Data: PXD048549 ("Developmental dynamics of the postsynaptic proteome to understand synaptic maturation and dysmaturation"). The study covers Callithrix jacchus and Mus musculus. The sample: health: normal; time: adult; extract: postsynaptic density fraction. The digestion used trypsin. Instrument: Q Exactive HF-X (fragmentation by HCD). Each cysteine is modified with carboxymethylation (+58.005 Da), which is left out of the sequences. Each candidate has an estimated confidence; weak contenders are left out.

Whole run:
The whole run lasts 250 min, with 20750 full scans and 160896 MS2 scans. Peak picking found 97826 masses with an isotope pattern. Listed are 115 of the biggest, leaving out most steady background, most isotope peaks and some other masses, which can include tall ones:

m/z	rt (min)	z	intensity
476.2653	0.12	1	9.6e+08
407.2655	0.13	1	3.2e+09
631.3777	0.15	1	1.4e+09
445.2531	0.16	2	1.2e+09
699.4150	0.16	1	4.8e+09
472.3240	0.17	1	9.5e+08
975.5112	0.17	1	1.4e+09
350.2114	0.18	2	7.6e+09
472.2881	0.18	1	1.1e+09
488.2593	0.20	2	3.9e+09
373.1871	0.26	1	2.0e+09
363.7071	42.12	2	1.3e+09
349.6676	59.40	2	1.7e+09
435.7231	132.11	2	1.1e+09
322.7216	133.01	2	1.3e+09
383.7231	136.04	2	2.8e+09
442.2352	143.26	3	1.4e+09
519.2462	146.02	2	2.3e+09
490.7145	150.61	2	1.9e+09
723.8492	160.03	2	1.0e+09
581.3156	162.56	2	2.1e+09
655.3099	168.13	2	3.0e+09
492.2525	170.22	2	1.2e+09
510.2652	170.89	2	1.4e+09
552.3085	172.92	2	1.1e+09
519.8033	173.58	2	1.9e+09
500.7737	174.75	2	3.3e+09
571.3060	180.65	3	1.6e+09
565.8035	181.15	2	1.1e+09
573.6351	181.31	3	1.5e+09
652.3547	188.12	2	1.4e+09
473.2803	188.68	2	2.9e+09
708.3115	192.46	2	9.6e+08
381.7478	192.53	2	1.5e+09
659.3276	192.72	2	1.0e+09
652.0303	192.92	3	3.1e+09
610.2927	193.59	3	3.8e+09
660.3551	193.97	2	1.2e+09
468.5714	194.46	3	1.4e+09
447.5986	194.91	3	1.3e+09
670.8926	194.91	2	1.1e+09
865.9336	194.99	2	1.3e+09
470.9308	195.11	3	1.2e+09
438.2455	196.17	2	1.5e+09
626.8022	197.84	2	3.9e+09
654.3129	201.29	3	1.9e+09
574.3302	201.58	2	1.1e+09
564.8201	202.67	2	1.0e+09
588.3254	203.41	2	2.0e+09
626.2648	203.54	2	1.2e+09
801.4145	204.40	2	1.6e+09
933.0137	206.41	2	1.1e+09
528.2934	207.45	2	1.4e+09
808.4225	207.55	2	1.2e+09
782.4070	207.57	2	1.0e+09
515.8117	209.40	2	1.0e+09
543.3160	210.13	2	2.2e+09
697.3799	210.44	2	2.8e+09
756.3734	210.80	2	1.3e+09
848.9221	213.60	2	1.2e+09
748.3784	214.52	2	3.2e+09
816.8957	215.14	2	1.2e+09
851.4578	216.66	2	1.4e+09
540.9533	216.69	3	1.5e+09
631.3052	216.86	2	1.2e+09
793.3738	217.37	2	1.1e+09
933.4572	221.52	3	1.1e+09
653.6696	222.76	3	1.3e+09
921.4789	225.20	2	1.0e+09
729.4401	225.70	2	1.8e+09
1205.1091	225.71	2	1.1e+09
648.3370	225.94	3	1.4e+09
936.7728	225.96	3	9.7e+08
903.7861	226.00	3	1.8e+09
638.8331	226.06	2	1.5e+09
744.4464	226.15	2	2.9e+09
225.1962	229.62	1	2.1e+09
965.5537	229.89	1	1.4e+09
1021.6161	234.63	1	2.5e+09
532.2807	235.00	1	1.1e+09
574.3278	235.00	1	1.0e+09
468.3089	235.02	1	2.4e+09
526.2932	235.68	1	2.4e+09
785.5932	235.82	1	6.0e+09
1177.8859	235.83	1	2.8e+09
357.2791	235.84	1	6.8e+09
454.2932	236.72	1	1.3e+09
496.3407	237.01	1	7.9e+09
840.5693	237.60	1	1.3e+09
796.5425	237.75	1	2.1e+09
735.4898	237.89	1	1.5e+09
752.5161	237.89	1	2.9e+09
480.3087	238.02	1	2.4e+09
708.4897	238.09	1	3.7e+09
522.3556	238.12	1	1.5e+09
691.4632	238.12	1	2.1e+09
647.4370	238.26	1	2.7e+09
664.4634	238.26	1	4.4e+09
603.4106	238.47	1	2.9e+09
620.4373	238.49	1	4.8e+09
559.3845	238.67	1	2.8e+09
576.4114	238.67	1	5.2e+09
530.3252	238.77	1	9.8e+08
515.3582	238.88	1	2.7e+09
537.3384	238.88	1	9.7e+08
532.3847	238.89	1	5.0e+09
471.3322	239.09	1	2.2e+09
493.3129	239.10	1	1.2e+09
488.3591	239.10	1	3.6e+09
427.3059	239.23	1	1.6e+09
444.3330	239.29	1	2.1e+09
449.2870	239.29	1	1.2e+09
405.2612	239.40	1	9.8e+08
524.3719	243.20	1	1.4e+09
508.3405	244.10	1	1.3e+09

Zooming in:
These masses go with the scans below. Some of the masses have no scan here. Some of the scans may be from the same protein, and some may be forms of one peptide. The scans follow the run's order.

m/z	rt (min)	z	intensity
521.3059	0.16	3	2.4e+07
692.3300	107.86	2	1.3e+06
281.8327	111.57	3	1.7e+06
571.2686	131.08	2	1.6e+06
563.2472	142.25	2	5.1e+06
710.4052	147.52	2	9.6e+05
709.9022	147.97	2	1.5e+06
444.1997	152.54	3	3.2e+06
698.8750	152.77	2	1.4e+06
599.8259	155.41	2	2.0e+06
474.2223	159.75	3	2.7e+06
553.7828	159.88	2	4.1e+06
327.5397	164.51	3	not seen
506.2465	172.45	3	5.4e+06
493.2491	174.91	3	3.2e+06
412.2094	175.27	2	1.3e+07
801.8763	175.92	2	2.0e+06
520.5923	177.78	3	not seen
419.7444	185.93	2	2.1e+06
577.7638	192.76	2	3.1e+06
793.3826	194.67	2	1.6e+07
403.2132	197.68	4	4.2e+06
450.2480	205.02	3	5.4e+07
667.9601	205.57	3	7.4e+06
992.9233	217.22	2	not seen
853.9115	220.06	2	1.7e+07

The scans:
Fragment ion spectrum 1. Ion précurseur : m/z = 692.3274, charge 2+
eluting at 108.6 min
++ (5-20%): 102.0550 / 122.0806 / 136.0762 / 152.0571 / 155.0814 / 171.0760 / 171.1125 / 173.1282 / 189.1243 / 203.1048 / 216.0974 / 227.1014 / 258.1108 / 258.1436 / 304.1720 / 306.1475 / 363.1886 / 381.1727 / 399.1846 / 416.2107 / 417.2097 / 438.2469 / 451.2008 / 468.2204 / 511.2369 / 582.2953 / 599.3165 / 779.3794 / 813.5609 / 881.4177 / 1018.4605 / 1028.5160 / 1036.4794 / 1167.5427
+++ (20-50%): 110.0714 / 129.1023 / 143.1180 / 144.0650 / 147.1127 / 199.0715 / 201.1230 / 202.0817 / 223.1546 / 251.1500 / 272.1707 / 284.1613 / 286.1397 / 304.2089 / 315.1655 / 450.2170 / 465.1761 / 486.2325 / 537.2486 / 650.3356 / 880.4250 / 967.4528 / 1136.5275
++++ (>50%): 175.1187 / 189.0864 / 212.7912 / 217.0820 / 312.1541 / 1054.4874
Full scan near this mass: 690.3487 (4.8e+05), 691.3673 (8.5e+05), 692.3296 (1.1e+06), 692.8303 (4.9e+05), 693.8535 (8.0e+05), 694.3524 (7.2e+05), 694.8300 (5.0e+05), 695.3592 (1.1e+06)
Likeliest peptide: DTISSTEISSSEK
Assignment confidence: secure
Protein: Microtubule-associated protein (MAP4, F7GTJ7)
Peak annotations:
147.1127 y1+
363.1886 y3+
450.2170 y4+
537.2486 y5+
650.3356 y6+
779.3794 y7+
880.4250 y8+
967.4528 y9+
1054.4874 y10+
217.0820 b2+
129.1023 y1-H2O+
258.1436 y2-H2O+
1036.4794 y10-H2O+
199.0715 b2-H2O+
312.1541 b3-H2O+
399.1846 b4-H2O+
189.0864 a2+
102.0550 E immonium

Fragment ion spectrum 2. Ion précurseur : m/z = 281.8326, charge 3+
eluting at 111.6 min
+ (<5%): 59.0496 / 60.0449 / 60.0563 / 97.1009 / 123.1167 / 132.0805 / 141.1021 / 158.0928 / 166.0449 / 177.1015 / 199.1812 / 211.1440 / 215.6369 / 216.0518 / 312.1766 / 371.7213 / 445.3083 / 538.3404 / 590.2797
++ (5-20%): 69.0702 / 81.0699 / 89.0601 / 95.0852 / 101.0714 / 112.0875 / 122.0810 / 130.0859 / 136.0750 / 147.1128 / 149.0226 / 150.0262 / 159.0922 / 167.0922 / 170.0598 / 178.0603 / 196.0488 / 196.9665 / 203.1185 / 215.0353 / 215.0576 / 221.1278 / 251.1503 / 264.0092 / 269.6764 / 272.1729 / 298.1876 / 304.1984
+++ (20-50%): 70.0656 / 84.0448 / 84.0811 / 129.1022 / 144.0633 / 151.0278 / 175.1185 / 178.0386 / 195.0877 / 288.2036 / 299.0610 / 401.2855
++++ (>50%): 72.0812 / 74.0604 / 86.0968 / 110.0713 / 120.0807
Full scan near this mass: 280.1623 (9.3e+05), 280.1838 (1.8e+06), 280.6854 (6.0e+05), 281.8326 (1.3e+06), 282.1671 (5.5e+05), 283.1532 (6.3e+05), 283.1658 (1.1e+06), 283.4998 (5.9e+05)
Likeliest peptide: TFGHLLR
Assignment confidence: secure
Protein: 26S proteasome non-ATPase regulatory subunit 2 (Psmd2, Q8VDM4, Mus musculus)
Peak annotations:
175.1185 y1+
288.2036 y2+
401.2855 y3+
538.3404 y4+
269.6764 y4++
298.1876 y5++
371.7213 y6++
158.0928 y1-NH3+
74.0604 a1+
221.1278 a2+
167.0922 int(GH-CO)
195.0877 int(GH)
251.1503 int(HL)
86.0968 L/I immonium
110.0713 H immonium
112.0875 R-NH3 immonium
120.0807 F immonium

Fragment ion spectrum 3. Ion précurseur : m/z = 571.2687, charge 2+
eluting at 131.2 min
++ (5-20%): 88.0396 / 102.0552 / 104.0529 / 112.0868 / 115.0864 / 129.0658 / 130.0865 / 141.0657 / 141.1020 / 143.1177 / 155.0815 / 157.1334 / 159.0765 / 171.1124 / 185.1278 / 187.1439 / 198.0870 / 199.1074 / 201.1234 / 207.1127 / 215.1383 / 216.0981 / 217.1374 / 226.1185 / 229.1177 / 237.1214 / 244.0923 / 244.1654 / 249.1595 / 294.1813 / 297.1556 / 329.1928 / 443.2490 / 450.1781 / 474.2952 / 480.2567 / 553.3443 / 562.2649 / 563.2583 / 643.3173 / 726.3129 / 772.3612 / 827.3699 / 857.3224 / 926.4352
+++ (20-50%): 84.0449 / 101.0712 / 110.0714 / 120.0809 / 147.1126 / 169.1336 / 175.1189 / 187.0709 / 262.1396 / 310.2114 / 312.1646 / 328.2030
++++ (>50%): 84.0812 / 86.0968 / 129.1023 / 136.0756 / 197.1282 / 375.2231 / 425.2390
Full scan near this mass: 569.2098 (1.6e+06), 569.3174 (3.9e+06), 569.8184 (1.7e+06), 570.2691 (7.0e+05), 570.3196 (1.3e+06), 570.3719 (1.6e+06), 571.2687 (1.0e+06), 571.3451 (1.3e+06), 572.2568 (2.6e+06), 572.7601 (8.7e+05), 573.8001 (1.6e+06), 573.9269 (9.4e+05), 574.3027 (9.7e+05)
Likeliest peptide: QSVTYLCNR
Assignment confidence: secure
Protein: CD55 molecule (Cromer blood group) (CD55, A0A5F4VZS8)
Peak annotations:
175.1189 y1+
450.1781 y3+
563.2583 y4+
726.3129 y5+
827.3699 y6+
926.4352 y7+
216.0981 b2+
198.0870 b2-H2O+
297.1556 b3-H2O+
101.0712 a1+
562.2649 prec-H2O++
84.0449 Q-NH3 immonium
86.0968 L/I immonium
112.0868 R-NH3 immonium
136.0756 Y immonium
Likely also present: GADQEYSAFR, charge 2, m/z 572.26; its peaks: b2+ 129.0658, b3+ 244.0923, y4+ 480.2567, y5+ 643.3173, y6+ 772.3612

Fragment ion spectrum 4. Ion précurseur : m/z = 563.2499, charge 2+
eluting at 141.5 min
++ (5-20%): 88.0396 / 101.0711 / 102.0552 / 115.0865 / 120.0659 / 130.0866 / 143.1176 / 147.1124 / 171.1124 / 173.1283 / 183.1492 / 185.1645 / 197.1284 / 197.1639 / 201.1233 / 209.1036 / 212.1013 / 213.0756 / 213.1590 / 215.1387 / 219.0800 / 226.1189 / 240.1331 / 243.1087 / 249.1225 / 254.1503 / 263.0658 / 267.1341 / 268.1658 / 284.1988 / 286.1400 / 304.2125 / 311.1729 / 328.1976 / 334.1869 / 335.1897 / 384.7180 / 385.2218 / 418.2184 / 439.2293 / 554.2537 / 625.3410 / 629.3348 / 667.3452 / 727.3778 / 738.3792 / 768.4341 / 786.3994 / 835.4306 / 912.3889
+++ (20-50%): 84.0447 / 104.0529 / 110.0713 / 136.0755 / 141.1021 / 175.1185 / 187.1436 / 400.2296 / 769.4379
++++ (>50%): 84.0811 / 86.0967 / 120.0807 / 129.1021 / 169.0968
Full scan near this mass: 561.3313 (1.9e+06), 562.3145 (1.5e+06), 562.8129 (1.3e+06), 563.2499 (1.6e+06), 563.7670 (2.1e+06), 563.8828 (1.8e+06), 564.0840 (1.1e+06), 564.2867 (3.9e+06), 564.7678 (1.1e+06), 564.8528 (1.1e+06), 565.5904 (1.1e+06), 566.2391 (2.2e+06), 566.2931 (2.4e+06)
Likeliest peptide: ECPAIDYTR
Assignment confidence: secure
Protein: MOB-like protein phocein (Mob4, Q6PEB6, Mus musculus)
Peak annotations:
175.1185 y1+
439.2293 y3+
554.2537 y4+
667.3452 y5+
738.3792 y6+
835.4306 y7+
418.2184 y7++
102.0552 a1+
263.0658 a2+
84.0447 E-H2O immonium
86.0967 L/I immonium
88.0396 D immonium
136.0755 Y immonium

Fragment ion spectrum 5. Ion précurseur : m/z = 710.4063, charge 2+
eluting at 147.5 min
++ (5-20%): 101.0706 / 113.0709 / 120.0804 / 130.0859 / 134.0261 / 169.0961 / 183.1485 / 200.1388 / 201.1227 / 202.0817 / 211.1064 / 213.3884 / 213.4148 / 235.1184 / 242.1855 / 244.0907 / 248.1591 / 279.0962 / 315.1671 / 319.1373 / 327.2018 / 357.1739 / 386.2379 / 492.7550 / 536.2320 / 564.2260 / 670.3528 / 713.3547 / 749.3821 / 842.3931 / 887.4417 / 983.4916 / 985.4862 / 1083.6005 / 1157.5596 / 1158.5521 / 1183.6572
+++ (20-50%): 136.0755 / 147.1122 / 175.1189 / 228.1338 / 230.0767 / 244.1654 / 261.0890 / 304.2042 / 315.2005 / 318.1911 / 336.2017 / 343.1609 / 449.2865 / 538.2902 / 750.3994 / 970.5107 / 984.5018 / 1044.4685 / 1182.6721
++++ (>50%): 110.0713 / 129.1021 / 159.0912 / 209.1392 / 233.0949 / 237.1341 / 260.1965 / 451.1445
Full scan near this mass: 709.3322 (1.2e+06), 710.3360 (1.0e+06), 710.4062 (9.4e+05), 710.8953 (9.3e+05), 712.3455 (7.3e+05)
Likeliest peptide: HVVLPTETGVAPAK with an M+1 precursor
Assignment confidence: probable
Protein: Microtubule-associated protein (MAP4, F7GTJ7)
Peak annotations:
147.1122 y1+
315.2005 y3+
386.2379 y4+
970.5107 y10+
1083.6005 y11+
1182.6721 y12+
237.1341 b2+
336.2017 b3+
449.2865 b4+
129.1021 y1-H2O+
130.0859 y1-NH3+
200.1388 y2-H2O+
201.1227 y2-NH3+
318.1911 b3-H2O+
1183.6572 b12-H2O+
209.1392 a2+
228.1338 int(GVA)
110.0713 H immonium

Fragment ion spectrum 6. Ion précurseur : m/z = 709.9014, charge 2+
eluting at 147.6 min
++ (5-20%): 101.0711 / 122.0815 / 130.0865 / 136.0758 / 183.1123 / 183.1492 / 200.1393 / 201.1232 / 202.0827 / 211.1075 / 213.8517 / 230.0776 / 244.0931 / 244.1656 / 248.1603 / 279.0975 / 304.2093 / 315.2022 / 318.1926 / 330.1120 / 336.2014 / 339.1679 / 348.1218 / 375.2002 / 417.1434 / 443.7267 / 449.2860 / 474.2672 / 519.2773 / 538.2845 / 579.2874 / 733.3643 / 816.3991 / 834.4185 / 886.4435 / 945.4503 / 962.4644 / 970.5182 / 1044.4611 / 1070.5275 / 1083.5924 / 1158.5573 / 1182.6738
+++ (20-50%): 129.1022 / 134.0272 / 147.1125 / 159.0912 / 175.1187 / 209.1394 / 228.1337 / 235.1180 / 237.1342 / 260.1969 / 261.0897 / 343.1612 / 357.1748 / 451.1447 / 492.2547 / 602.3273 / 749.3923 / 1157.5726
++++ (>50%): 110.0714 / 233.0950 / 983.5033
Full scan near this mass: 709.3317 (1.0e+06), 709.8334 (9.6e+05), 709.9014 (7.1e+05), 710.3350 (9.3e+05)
Likeliest peptide: HVVLPTETGVAPAK
Assignment confidence: probable
Protein: Microtubule-associated protein (MAP4, F7GTJ7)
Peak annotations:
147.1125 y1+
315.2022 y3+
970.5182 y10+
1083.5924 y11+
1182.6738 y12+
237.1342 b2+
336.2014 b3+
449.2860 b4+
129.1022 y1-H2O+
130.0865 y1-NH3+
200.1393 y2-H2O+
201.1232 y2-NH3+
318.1926 b3-H2O+
209.1394 a2+
228.1337 int(GVA)
110.0714 H immonium

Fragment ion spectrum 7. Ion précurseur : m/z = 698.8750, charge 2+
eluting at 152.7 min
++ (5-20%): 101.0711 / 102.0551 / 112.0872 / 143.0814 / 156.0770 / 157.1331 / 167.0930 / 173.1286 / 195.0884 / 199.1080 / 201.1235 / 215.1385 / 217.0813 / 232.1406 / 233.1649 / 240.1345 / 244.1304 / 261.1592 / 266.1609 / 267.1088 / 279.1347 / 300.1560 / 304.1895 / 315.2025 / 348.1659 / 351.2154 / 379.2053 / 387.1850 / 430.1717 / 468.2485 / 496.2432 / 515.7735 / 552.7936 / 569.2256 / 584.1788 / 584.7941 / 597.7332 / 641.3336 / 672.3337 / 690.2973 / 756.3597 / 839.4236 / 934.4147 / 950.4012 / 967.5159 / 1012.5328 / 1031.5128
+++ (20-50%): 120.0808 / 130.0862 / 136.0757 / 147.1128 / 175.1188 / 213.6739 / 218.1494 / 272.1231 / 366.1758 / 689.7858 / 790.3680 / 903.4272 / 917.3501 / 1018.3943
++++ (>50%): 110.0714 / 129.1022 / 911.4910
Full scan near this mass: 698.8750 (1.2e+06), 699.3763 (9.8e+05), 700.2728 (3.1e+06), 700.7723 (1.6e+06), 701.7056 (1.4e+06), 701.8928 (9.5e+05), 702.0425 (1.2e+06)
Likeliest peptide: DGVLTPANNVTPAK
Assignment confidence: probable
Protein: Microtubule-associated protein (MAP4, F7GTJ7)
Peak annotations:
147.1128 y1+
218.1494 y2+
315.2025 y3+
911.4910 y9+
1012.5328 y10+
272.1231 b3+
129.1022 y1-H2O+
130.0862 y1-NH3+
201.1235 y2-NH3+
468.2485 b5-H2O+
244.1304 a3+

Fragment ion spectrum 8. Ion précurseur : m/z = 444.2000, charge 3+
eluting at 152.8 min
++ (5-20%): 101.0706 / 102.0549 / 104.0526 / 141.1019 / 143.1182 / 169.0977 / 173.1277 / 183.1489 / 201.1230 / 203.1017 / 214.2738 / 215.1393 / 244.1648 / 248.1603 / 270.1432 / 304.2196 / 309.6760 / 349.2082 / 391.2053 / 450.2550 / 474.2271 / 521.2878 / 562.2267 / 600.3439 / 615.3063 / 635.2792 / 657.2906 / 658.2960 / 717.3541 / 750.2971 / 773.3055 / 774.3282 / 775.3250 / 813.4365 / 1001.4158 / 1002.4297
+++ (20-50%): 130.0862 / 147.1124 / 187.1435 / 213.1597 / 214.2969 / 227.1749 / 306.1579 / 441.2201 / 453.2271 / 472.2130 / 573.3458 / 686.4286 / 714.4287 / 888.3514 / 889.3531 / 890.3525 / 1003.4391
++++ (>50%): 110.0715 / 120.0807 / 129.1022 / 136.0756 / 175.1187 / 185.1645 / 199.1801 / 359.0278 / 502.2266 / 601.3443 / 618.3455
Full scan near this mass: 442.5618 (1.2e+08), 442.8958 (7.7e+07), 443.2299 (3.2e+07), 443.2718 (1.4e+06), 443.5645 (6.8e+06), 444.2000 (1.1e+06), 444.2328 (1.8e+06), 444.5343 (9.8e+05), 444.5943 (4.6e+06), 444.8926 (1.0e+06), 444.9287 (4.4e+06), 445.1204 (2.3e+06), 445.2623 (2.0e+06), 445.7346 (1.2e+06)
Likeliest peptide: AREDYDQFMR
Assignment confidence: secure
Protein: Prickle planar cell polarity protein 2 (PRICKLE2, A0A8I3ZYE3)
Peak annotations:
175.1187 y1+
306.1579 y2+
453.2271 y3+
472.2130 b4+
635.2792 b5+
750.2971 b6+
101.0706 Q immonium
102.0549 E immonium
104.0526 M immonium
120.0807 F immonium
136.0756 Y immonium

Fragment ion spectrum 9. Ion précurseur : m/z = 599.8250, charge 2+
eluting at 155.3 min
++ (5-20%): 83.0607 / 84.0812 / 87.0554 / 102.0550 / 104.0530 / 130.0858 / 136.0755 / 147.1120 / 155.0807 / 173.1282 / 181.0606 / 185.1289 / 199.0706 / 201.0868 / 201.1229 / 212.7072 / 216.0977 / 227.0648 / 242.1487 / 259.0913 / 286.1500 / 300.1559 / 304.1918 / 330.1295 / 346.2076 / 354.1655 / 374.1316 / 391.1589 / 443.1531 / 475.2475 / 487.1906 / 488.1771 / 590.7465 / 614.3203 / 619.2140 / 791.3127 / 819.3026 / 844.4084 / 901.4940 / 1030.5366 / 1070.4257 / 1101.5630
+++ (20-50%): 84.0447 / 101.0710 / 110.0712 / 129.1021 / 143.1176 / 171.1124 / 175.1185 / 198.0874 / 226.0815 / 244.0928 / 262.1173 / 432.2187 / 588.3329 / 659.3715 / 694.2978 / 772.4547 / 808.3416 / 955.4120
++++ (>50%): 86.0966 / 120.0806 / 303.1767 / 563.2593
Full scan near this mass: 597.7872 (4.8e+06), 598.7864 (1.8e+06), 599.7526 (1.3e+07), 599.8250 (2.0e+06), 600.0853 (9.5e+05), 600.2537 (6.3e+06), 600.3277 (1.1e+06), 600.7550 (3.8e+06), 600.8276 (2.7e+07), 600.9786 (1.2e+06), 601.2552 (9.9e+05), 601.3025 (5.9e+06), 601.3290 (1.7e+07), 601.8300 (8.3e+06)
Likeliest peptide: LAGLTEPEAAAR
Assignment confidence: uncertain
Protein: Voltage-gated potassium channel KCNC3 (Kcnc3, Q63959, Mus musculus), if the peptide is right
Peak annotations:
175.1185 y1+
614.3203 y6+
844.4084 y8+
185.1289 b2+
242.1487 b3+
84.0447 E-H2O immonium
86.0966 L/I immonium
102.0550 E immonium
Likely also present: QDFNMMEQR, charge 2, m/z 599.75; its peaks: b2+ 244.0928, y2+ 303.1767, b3+ 391.1589, y3+ 432.2187, y4+ 563.2593, y5+ 694.2978, y6+ 808.3416, y7+ 955.4120

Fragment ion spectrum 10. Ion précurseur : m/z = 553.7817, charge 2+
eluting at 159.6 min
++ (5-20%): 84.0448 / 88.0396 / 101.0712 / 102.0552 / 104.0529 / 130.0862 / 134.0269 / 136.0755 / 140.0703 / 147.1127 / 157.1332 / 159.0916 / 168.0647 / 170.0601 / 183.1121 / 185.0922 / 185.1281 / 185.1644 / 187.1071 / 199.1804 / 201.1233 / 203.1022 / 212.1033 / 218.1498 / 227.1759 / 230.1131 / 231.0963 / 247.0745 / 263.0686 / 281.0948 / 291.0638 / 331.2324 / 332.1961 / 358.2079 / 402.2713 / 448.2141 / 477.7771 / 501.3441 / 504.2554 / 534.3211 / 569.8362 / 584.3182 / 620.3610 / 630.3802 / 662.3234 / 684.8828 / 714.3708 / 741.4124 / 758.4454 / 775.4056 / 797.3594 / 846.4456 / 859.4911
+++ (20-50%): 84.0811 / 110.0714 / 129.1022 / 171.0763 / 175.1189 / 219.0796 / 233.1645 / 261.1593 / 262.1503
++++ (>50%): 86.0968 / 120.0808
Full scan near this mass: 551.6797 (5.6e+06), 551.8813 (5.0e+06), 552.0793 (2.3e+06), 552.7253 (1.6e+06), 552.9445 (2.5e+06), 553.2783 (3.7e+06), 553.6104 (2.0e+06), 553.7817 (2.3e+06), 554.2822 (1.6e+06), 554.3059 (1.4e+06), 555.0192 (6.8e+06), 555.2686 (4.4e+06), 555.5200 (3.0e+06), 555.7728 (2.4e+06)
Likeliest peptide: DMTQEVALAK with an M+1 precursor
Assignment confidence: secure
Protein: Microtubule-associated protein (MAP4, F7GTJ7)
Peak annotations:
147.1127 y1+
218.1498 y2+
331.2324 y3+
402.2713 y4+
501.3441 y5+
630.3802 y6+
758.4454 y7+
859.4911 y8+
247.0745 b2+
129.1022 y1-H2O+
130.0862 y1-NH3+
201.1233 y2-NH3+
741.4124 y7-NH3+
88.0396 a1+
219.0796 a2+
84.0448 E-H2O immonium
84.0811 K-NH3 immonium
86.0968 L/I immonium
101.0712 Q immonium
102.0552 E immonium
104.0529 M immonium

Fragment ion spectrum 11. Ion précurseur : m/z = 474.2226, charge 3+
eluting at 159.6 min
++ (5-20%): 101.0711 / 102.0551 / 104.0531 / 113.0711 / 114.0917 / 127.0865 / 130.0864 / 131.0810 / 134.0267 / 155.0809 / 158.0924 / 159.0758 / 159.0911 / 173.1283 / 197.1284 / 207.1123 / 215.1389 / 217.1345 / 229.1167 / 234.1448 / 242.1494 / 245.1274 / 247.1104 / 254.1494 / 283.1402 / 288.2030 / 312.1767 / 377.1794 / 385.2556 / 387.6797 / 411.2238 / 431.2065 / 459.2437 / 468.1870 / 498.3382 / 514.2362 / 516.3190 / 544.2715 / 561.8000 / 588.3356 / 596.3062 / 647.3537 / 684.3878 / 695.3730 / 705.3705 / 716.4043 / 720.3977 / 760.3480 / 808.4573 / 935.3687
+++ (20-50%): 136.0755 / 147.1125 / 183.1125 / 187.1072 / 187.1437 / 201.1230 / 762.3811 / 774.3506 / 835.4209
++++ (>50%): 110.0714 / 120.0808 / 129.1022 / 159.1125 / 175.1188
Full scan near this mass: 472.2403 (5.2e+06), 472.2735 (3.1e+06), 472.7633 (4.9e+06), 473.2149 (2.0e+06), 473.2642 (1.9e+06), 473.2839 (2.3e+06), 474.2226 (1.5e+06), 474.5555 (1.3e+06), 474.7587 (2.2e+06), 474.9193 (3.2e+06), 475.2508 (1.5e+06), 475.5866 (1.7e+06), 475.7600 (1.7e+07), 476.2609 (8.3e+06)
Likeliest peptide: GTLTLCPYHSDR
Assignment confidence: secure
Protein: 26S proteasome non-ATPase regulatory subunit 2 (Psmd2, Q8VDM4, Mus musculus)
Peak annotations:
175.1188 y1+
377.1794 y3+
514.2362 y4+
774.3506 y6+
387.6797 y6++
935.3687 y7+
468.1870 y7++
159.0758 b2+
158.0924 y1-NH3+
254.1494 b3-H2O+
131.0810 a2+
110.0714 H immonium
136.0755 Y immonium
Likely also present: DGKWQIVHFHR, charge 3, m/z 474.92; its peaks: y2+ 312.1767, y3+ 459.2437, y4+ 596.3062, y5+ 695.3730, y6+ 808.4573

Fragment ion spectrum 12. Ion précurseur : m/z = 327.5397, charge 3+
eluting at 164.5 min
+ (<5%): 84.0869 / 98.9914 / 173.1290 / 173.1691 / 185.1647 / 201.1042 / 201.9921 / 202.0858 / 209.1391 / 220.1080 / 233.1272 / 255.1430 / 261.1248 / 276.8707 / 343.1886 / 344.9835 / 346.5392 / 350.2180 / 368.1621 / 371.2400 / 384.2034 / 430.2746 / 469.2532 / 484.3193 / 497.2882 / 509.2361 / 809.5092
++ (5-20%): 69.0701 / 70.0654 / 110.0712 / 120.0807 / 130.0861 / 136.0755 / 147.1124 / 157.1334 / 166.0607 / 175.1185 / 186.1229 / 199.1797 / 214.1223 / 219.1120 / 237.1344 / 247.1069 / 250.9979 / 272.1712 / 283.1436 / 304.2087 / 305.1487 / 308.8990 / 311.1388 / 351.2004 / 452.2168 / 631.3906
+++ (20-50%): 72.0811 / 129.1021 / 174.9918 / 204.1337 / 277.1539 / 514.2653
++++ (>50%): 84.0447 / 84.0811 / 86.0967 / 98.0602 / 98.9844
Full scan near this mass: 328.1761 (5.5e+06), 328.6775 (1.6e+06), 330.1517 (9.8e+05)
Likeliest peptide: IVHFIVPR
Assignment confidence: secure
Protein: Phosphatidylinositol-3,5-bisphosphate 3-phosphatase MTMR6 (Mtmr6, Q8VE11, Mus musculus)
Peak annotations:
175.1185 y1+
272.1712 y2+
371.2400 y3+
186.1229 y3++
484.3193 y4+
631.3906 y5+
350.2180 b3+
497.2882 b4+
255.1430 y2-NH3+
185.1647 a2+
384.2034 int(VHF)
70.0654 P immonium
72.0811 V immonium
86.0967 L/I immonium
110.0712 H immonium
120.0807 F immonium

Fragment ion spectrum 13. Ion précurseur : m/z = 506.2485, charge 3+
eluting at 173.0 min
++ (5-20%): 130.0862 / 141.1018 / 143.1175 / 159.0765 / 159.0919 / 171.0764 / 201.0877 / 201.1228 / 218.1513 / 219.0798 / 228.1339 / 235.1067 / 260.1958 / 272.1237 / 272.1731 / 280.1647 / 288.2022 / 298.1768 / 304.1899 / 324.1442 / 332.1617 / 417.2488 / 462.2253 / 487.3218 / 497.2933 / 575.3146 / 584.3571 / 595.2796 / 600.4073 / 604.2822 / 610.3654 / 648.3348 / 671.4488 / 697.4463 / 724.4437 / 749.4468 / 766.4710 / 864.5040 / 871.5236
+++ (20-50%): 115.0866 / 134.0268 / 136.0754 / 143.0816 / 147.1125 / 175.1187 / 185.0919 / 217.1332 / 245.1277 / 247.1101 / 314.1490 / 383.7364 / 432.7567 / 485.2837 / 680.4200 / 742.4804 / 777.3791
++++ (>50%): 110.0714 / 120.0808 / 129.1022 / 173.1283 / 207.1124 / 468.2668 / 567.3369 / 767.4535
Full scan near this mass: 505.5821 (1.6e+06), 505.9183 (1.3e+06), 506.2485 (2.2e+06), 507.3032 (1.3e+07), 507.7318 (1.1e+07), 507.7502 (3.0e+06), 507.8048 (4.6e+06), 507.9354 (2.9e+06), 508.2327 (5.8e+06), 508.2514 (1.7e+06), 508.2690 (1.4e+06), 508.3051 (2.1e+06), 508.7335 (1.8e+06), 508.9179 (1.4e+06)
Likeliest peptide: HTLDGAACLLNSNK with an M+2 precursor
Assignment confidence: favoured
Protein: MOB-like protein phocein (Mob4, Q6PEB6, Mus musculus), if the peptide is right
Peak annotations:
147.1125 y1+
462.2253 y4+
575.3146 y5+
595.2796 b6+
129.1022 y1-H2O+
130.0862 y1-NH3+
110.0714 H immonium

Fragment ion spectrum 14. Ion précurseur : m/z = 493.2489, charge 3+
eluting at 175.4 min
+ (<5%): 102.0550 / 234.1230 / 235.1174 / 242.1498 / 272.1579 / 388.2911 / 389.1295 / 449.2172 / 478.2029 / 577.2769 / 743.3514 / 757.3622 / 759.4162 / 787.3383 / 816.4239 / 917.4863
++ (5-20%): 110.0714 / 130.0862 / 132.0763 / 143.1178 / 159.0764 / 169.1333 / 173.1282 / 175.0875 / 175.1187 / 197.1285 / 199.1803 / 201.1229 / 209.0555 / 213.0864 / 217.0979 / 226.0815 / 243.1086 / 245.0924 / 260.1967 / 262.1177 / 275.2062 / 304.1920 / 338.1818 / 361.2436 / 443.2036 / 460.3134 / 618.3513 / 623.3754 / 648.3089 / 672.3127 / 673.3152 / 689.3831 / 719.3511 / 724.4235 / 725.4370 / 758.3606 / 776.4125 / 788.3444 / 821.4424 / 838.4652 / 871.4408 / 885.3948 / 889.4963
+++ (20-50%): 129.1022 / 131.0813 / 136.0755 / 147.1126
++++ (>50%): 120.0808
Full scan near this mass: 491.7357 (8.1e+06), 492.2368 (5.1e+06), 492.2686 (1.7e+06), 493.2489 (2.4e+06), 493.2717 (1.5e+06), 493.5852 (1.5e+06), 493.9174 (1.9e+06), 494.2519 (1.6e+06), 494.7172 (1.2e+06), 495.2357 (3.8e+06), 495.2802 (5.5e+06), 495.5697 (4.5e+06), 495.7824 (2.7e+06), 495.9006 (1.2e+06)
Likeliest peptide: SASLAMTGHAGSFIK
Assignment confidence: probable
Protein: Prickle planar cell polarity protein 2 (PRICKLE2, A0A8I3ZYE3)
Peak annotations:
147.1126 y1+
260.1967 y2+
759.4162 y7+
917.4863 y9+
159.0764 b2+
129.1022 y1-H2O+
130.0862 y1-NH3+
131.0813 a2+
272.1579 int(ASL)
110.0714 H immonium
120.0808 F immonium
Likely also present: FNTYVTLK, charge 2, m/z 493.27; its peaks: b2+ 262.1177, y3+ 361.2436, y4+ 460.3134, y5+ 623.3754, y6+ 724.4235, y7+ 838.4652

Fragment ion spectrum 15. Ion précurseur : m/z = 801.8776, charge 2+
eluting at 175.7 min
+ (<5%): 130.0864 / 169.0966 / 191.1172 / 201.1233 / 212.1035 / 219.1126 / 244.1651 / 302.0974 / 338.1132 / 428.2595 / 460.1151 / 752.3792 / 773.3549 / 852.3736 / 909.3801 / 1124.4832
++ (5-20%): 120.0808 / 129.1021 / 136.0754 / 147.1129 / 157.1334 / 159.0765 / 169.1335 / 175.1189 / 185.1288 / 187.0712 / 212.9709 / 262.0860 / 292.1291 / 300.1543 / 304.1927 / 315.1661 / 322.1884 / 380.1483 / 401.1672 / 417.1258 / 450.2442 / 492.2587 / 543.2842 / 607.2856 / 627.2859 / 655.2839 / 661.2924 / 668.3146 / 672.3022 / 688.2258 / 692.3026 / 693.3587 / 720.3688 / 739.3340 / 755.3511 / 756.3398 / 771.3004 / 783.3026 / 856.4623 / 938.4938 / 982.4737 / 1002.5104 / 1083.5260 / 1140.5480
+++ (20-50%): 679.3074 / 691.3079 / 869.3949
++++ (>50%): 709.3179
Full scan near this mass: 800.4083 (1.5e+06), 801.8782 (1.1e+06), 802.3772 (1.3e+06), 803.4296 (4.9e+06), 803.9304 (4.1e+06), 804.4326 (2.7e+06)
Likeliest peptide: LSNM[+15.9949]GTLNSSMQFR with an M+1 precursor
Assignment confidence: secure
Protein: Prickle planar cell polarity protein 2 (PRICKLE2, A0A8I3ZYE3)
Peak annotations:
175.1189 y1+
322.1884 y2+
450.2442 y3+
668.3146 y5+
755.3511 y6+
869.3949 y7+
982.4737 y8+
1083.5260 y9+
1140.5480 y10+
201.1233 b2+
315.1661 b3+
852.3736 y7-NH3+
692.3026 y12-H2O++
120.0808 F immonium

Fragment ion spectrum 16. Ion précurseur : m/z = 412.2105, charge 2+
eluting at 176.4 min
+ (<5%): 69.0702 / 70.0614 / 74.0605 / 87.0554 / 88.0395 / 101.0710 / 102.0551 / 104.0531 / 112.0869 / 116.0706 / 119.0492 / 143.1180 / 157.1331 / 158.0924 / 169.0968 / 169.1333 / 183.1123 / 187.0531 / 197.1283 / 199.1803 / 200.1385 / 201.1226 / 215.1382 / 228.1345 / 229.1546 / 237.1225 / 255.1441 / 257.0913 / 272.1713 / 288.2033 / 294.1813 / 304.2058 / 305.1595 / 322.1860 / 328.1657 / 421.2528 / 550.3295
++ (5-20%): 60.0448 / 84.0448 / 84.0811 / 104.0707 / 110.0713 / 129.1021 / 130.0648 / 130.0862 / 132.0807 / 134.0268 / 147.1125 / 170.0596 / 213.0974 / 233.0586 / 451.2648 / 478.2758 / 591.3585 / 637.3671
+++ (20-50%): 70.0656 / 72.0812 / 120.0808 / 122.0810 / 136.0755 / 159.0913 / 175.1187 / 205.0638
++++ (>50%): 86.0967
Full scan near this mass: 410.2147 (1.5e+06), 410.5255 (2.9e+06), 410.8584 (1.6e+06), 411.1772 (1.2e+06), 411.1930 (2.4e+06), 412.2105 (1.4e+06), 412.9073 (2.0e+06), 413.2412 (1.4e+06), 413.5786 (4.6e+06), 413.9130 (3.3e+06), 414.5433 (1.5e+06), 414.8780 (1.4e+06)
Likeliest peptide: CALGVFR
Assignment confidence: secure
Protein: 26S proteasome non-ATPase regulatory subunit 2 (Psmd2, Q8VDM4, Mus musculus)
Peak annotations:
175.1187 y1+
322.1860 y2+
421.2528 y3+
478.2758 y4+
591.3585 y5+
233.0586 b2+
158.0924 y1-NH3+
305.1595 y2-NH3+
134.0268 a1+
205.0638 a2+
72.0812 V immonium
86.0967 L/I immonium
112.0869 R-NH3 immonium
120.0808 F immonium

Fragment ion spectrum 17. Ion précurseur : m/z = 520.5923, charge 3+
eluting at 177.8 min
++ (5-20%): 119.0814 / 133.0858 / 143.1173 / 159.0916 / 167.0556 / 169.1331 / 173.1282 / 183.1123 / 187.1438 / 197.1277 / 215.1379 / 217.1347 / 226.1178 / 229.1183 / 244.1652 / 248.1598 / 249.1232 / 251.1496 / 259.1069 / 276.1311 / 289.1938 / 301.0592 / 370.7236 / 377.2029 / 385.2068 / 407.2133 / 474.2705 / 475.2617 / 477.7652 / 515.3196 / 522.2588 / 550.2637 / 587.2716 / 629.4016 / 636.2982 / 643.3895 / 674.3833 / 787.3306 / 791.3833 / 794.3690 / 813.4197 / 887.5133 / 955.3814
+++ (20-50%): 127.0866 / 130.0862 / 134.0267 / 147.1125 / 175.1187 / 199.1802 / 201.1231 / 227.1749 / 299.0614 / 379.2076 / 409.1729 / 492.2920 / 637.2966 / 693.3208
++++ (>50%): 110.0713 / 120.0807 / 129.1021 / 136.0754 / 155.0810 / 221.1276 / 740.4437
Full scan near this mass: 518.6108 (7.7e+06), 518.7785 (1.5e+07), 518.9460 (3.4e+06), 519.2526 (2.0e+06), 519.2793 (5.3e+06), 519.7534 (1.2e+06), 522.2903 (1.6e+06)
Likeliest peptide: IQHILCTGNLCTK
Assignment confidence: secure
Protein: Vacuolar protein sorting-associated protein 29 (Vps29, Q9QZ88, Mus musculus)
Peak annotations:
147.1125 y1+
248.1598 y2+
409.1729 y3+
522.2588 y4+
636.2982 y5+
693.3208 y6+
794.3690 y7+
955.3814 y8+
379.2076 b3+
492.2920 b4+
129.1021 y1-H2O+
130.0862 y1-NH3+
475.2617 b4-NH3+
110.0713 H immonium

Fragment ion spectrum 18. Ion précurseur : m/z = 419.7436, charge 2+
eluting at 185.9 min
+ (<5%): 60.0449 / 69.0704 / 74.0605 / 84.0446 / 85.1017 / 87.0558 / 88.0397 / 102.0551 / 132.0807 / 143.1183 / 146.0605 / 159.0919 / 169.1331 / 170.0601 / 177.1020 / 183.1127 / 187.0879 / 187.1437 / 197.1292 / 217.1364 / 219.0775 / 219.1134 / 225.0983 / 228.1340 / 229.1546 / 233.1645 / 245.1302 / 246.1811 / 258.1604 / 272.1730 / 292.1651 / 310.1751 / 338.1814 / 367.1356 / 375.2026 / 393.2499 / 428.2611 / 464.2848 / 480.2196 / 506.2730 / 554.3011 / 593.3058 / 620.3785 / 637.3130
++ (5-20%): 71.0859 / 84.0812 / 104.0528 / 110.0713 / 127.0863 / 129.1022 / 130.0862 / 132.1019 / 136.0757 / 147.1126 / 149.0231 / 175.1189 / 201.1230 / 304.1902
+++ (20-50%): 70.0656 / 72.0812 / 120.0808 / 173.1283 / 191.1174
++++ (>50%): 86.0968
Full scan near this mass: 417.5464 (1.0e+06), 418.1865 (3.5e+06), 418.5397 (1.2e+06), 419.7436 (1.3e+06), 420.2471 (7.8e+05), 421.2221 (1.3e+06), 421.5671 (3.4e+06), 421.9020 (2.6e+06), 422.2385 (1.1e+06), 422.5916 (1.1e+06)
Likeliest peptide: AFGVAFVK
Assignment confidence: secure
Protein: Dedicator of cytokinesis protein 5 (Dock5, B2RY04, Mus musculus)
Peak annotations:
147.1126 y1+
246.1811 y2+
393.2499 y3+
464.2848 y4+
620.3785 y6+
219.1134 b2+
375.2026 b4+
593.3058 b6+
129.1022 y1-H2O+
130.0862 y1-NH3+
229.1546 y2-NH3+
191.1174 a2+
228.1340 int(GVA)
72.0812 V immonium
84.0812 K-NH3 immonium
120.0808 F immonium

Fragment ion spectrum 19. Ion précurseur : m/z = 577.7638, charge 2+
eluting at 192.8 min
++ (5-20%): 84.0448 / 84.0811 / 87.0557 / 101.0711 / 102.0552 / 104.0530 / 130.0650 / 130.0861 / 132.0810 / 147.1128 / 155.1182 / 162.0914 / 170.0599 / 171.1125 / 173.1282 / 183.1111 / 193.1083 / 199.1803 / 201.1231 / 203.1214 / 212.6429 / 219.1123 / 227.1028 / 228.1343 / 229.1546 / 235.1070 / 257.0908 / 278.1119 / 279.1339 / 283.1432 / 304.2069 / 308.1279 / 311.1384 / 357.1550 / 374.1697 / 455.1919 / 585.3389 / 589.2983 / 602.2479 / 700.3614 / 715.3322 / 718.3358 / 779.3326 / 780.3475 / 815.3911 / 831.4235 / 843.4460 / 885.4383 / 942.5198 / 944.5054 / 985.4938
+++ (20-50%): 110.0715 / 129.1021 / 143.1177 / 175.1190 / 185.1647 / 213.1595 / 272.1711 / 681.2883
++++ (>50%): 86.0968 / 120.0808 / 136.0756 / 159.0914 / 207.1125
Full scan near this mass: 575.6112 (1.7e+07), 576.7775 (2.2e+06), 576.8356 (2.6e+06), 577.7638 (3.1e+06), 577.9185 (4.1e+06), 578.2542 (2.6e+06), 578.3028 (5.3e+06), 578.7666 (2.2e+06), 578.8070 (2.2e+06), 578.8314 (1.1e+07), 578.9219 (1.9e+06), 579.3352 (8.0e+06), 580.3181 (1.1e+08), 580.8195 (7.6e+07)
Likeliest peptide: WSTVPEFCK
Assignment confidence: secure
Protein: CD55 molecule (Cromer blood group) (CD55, A0A5F4VZS8)
Peak annotations:
147.1128 y1+
308.1279 y2+
455.1919 y3+
681.2883 y5+
780.3475 y6+
129.1021 y1-H2O+
130.0861 y1-NH3+
357.1550 b3-H2O+
84.0448 E-H2O immonium
84.0811 K-NH3 immonium
102.0552 E immonium
120.0808 F immonium
159.0914 W immonium

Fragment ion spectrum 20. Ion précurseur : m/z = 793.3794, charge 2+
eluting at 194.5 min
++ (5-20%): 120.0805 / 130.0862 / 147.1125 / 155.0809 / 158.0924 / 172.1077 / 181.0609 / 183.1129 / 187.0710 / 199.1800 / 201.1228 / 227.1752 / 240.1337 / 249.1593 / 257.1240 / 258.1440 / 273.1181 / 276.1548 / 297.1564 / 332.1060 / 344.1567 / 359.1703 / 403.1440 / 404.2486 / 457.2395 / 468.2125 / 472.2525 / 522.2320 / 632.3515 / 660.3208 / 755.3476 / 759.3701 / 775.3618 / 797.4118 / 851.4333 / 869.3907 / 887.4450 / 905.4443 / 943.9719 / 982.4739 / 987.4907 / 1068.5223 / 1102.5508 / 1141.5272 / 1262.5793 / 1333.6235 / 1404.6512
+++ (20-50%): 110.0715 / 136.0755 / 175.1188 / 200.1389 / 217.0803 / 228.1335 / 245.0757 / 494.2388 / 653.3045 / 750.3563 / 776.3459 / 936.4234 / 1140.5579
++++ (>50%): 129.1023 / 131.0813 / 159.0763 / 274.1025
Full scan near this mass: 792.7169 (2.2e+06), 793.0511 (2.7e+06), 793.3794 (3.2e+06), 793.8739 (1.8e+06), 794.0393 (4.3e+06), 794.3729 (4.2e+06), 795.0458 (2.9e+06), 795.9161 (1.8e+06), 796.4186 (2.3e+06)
Likeliest peptide: LSNMGTLNSSMQFR
Assignment confidence: probable
Protein: Prickle planar cell polarity protein 2 (PRICKLE2, A0A8I3ZYE3)
Peak annotations:
175.1188 y1+
755.3476 y6+
869.3907 y7+
982.4739 y8+
201.1228 b2+
158.0924 y1-NH3+
183.1129 b2-H2O+
297.1564 b3-H2O+
120.0805 F immonium

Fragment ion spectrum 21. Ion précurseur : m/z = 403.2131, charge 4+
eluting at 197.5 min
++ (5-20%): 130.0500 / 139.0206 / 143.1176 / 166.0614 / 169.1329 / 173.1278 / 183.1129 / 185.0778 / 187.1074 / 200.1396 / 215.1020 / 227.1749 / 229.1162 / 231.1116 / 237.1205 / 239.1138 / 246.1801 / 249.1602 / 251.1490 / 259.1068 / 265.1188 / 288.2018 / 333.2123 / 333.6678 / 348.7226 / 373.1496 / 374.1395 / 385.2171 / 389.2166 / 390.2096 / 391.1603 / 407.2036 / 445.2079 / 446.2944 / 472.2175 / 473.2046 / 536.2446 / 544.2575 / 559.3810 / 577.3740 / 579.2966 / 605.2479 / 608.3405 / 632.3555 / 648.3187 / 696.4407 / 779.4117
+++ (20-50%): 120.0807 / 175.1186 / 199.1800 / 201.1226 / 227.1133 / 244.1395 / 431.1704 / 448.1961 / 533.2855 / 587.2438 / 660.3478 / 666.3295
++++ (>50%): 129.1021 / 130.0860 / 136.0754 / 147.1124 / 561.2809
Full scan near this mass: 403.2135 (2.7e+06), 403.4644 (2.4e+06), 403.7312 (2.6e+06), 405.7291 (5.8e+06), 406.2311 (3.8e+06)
Likeliest peptide: QFDVDILISGHTHK
Assignment confidence: secure
Protein: Vacuolar protein sorting-associated protein 29 (Vps29, Q9QZ88, Mus musculus)
Peak annotations:
147.1124 y1+
385.2171 y3+
579.2966 y5+
666.3295 y6+
333.6678 y6++
779.4117 y7+
390.2096 y7++
391.1603 b3+
605.2479 b5+
129.1021 y1-H2O+
130.0860 y1-NH3+
561.2809 y5-H2O+
648.3187 y6-H2O+
259.1068 b2-NH3+
373.1496 b3-H2O+
472.2175 b4-H2O+
473.2046 b4-NH3+
587.2438 b5-H2O+
173.1278 int(IS-CO)
183.1129 int(IS-H2O)
187.1074 int(DV-CO)
199.1800 int(IL-CO)
201.1226 int(IS)
215.1020 int(DV)
227.1749 int(IL)
229.1162 int(DI)
239.1138 int(HT)
120.0807 F immonium

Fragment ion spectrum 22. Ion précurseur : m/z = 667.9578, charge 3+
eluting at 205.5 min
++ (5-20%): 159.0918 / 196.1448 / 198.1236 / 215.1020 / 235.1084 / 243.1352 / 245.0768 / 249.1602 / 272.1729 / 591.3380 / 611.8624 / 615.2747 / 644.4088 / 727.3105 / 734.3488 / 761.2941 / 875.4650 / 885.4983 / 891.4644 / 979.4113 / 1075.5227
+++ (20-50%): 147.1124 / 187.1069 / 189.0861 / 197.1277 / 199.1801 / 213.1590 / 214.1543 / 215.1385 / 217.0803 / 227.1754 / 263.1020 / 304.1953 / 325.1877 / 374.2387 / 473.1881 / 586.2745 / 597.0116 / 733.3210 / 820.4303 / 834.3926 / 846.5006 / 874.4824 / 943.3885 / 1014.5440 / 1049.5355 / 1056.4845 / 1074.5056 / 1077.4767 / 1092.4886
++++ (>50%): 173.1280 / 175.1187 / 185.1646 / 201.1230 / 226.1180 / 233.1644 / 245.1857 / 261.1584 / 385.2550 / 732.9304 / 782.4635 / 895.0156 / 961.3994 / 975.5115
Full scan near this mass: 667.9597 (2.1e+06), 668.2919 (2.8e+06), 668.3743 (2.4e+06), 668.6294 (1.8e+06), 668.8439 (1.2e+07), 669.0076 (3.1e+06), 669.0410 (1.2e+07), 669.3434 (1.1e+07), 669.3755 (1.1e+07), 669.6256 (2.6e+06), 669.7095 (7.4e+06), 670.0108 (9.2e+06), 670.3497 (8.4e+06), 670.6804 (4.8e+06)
Likeliest peptide: QIFDEYENETFLCHR
Assignment confidence: probable
Protein: MOB-like protein phocein (Mob4, Q6PEB6, Mus musculus)
Peak annotations:
175.1187 y1+
473.1881 y3+
586.2745 y4+
834.3926 y6+
1077.4767 y8+
615.2747 b5-H2O+
214.1543 a2+

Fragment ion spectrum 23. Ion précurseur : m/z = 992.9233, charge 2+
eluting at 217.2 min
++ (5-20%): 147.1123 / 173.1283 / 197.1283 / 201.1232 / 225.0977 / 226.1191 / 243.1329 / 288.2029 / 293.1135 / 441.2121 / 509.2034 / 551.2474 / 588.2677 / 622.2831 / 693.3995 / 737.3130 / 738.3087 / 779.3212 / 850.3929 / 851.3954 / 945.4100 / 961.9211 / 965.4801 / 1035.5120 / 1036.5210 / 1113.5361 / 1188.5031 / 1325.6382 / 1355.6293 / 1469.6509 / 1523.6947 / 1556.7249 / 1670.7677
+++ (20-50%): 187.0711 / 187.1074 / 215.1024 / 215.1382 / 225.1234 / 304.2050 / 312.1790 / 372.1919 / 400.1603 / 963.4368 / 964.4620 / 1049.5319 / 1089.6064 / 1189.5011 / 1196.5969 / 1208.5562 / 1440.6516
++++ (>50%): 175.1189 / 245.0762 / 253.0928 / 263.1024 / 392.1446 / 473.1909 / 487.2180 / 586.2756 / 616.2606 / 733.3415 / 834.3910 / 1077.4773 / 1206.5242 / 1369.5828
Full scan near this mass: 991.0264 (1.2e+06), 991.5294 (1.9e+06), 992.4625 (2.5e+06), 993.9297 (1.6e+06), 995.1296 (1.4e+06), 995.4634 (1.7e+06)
Relative to scan 22, this peptide measures about 17.02 Da lighter. The peaks in common include that scan's y1+, y3+, y4+, y6+ and y8+.
Likeliest peptide: [-17.0265]-QIFDEYENETFLCHR
Assignment confidence: secure
Protein: MOB-like protein phocein (Mob4, Q6PEB6, Mus musculus)
Peak annotations:
175.1189 y1+
312.1790 y2+
473.1909 y3+
586.2756 y4+
733.3415 y5+
834.3910 y6+
963.4368 y7+
1077.4773 y8+
1206.5242 y9+
1369.5828 y10+
225.1234 b2+
372.1919 b3+
487.2180 b4+
616.2606 b5+
779.3212 b6+
1188.5031 y9-H2O+
1189.5011 y9-NH3+
197.1283 a2+
588.2677 a5+
245.0762 int(DE)
263.1024 int(FD)
293.1135 int(EY)
392.1446 int(FDE)

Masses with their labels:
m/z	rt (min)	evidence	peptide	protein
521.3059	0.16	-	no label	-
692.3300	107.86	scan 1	DTISSTEISSSEK	MAP4
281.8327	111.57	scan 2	TFGHLLR	Psmd2
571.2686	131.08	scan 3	QSVTYLCNR	CD55
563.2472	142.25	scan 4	ECPAIDYTR	Mob4
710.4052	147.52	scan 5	HVVLPTETGVAPAK with an M+1 precursor	MAP4
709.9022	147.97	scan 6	HVVLPTETGVAPAK	MAP4
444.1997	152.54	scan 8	AREDYDQFMR	PRICKLE2
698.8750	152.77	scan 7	DGVLTPANNVTPAK	MAP4
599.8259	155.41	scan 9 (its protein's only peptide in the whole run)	LAGLTEPEAAAR (uncertain)	Kcnc3, if the peptide is right (rests on one peptide)
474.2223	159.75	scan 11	GTLTLCPYHSDR	Psmd2
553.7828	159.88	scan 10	DMTQEVALAK with an M+1 precursor	MAP4
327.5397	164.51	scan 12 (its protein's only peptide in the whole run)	IVHFIVPR	Mtmr6 (rests on one peptide)
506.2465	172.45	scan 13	HTLDGAACLLNSNK with an M+2 precursor (uncertain)	Mob4, if the peptide is right
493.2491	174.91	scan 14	SASLAMTGHAGSFIK	PRICKLE2
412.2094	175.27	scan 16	CALGVFR	Psmd2
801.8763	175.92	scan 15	LSNM[+15.9949]GTLNSSMQFR with an M+1 precursor	PRICKLE2
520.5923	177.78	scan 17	IQHILCTGNLCTK	Vps29
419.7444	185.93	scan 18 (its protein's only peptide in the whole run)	AFGVAFVK	Dock5 (rests on one peptide)
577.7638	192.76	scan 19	WSTVPEFCK	CD55
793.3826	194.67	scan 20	LSNMGTLNSSMQFR	PRICKLE2
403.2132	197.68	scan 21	QFDVDILISGHTHK	Vps29
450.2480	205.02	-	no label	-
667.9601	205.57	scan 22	QIFDEYENETFLCHR	Mob4
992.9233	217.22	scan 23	[-17.0265]-QIFDEYENETFLCHR	Mob4
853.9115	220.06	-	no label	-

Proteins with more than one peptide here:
- Scans 1, 5, 6, 7 and 10: 4 peptides of Microtubule-associated protein (MAP4, F7GTJ7). These scans cover residues 260-269, 326-339, 390-402 and 529-542 of its 1088 residues.
- Scans 2, 11 and 16: 3 peptides of 26S proteasome non-ATPase regulatory subunit 2 (Psmd2, Q8VDM4, Mus musculus). These scans cover residues 251-257, 674-680 and 774-785 of its 908 residues.
- Scans 3 and 19: 2 peptides of CD55 molecule (Cromer blood group) (CD55, A0A5F4VZS8). These scans cover residues 149-157 and 245-253 of its 586 residues.
- Scans 4, 22 and 23: 2 peptides of MOB-like protein phocein (Mob4, Q6PEB6, Mus musculus). These scans cover residues 118-126 and 176-190 of its 225 residues. Scan 13 may belong here too.
- Scans 8, 14, 15 and 20: 3 peptides of Prickle planar cell polarity protein 2 (PRICKLE2, A0A8I3ZYE3). These scans cover residues 508-522, 643-656 and 775-784 of its 900 residues.
- Scans 17 and 21: 2 peptides of Vacuolar protein sorting-associated protein 29 (Vps29, Q9QZ88, Mus musculus). These scans cover residues 31-43 and 105-118 of its 182 residues.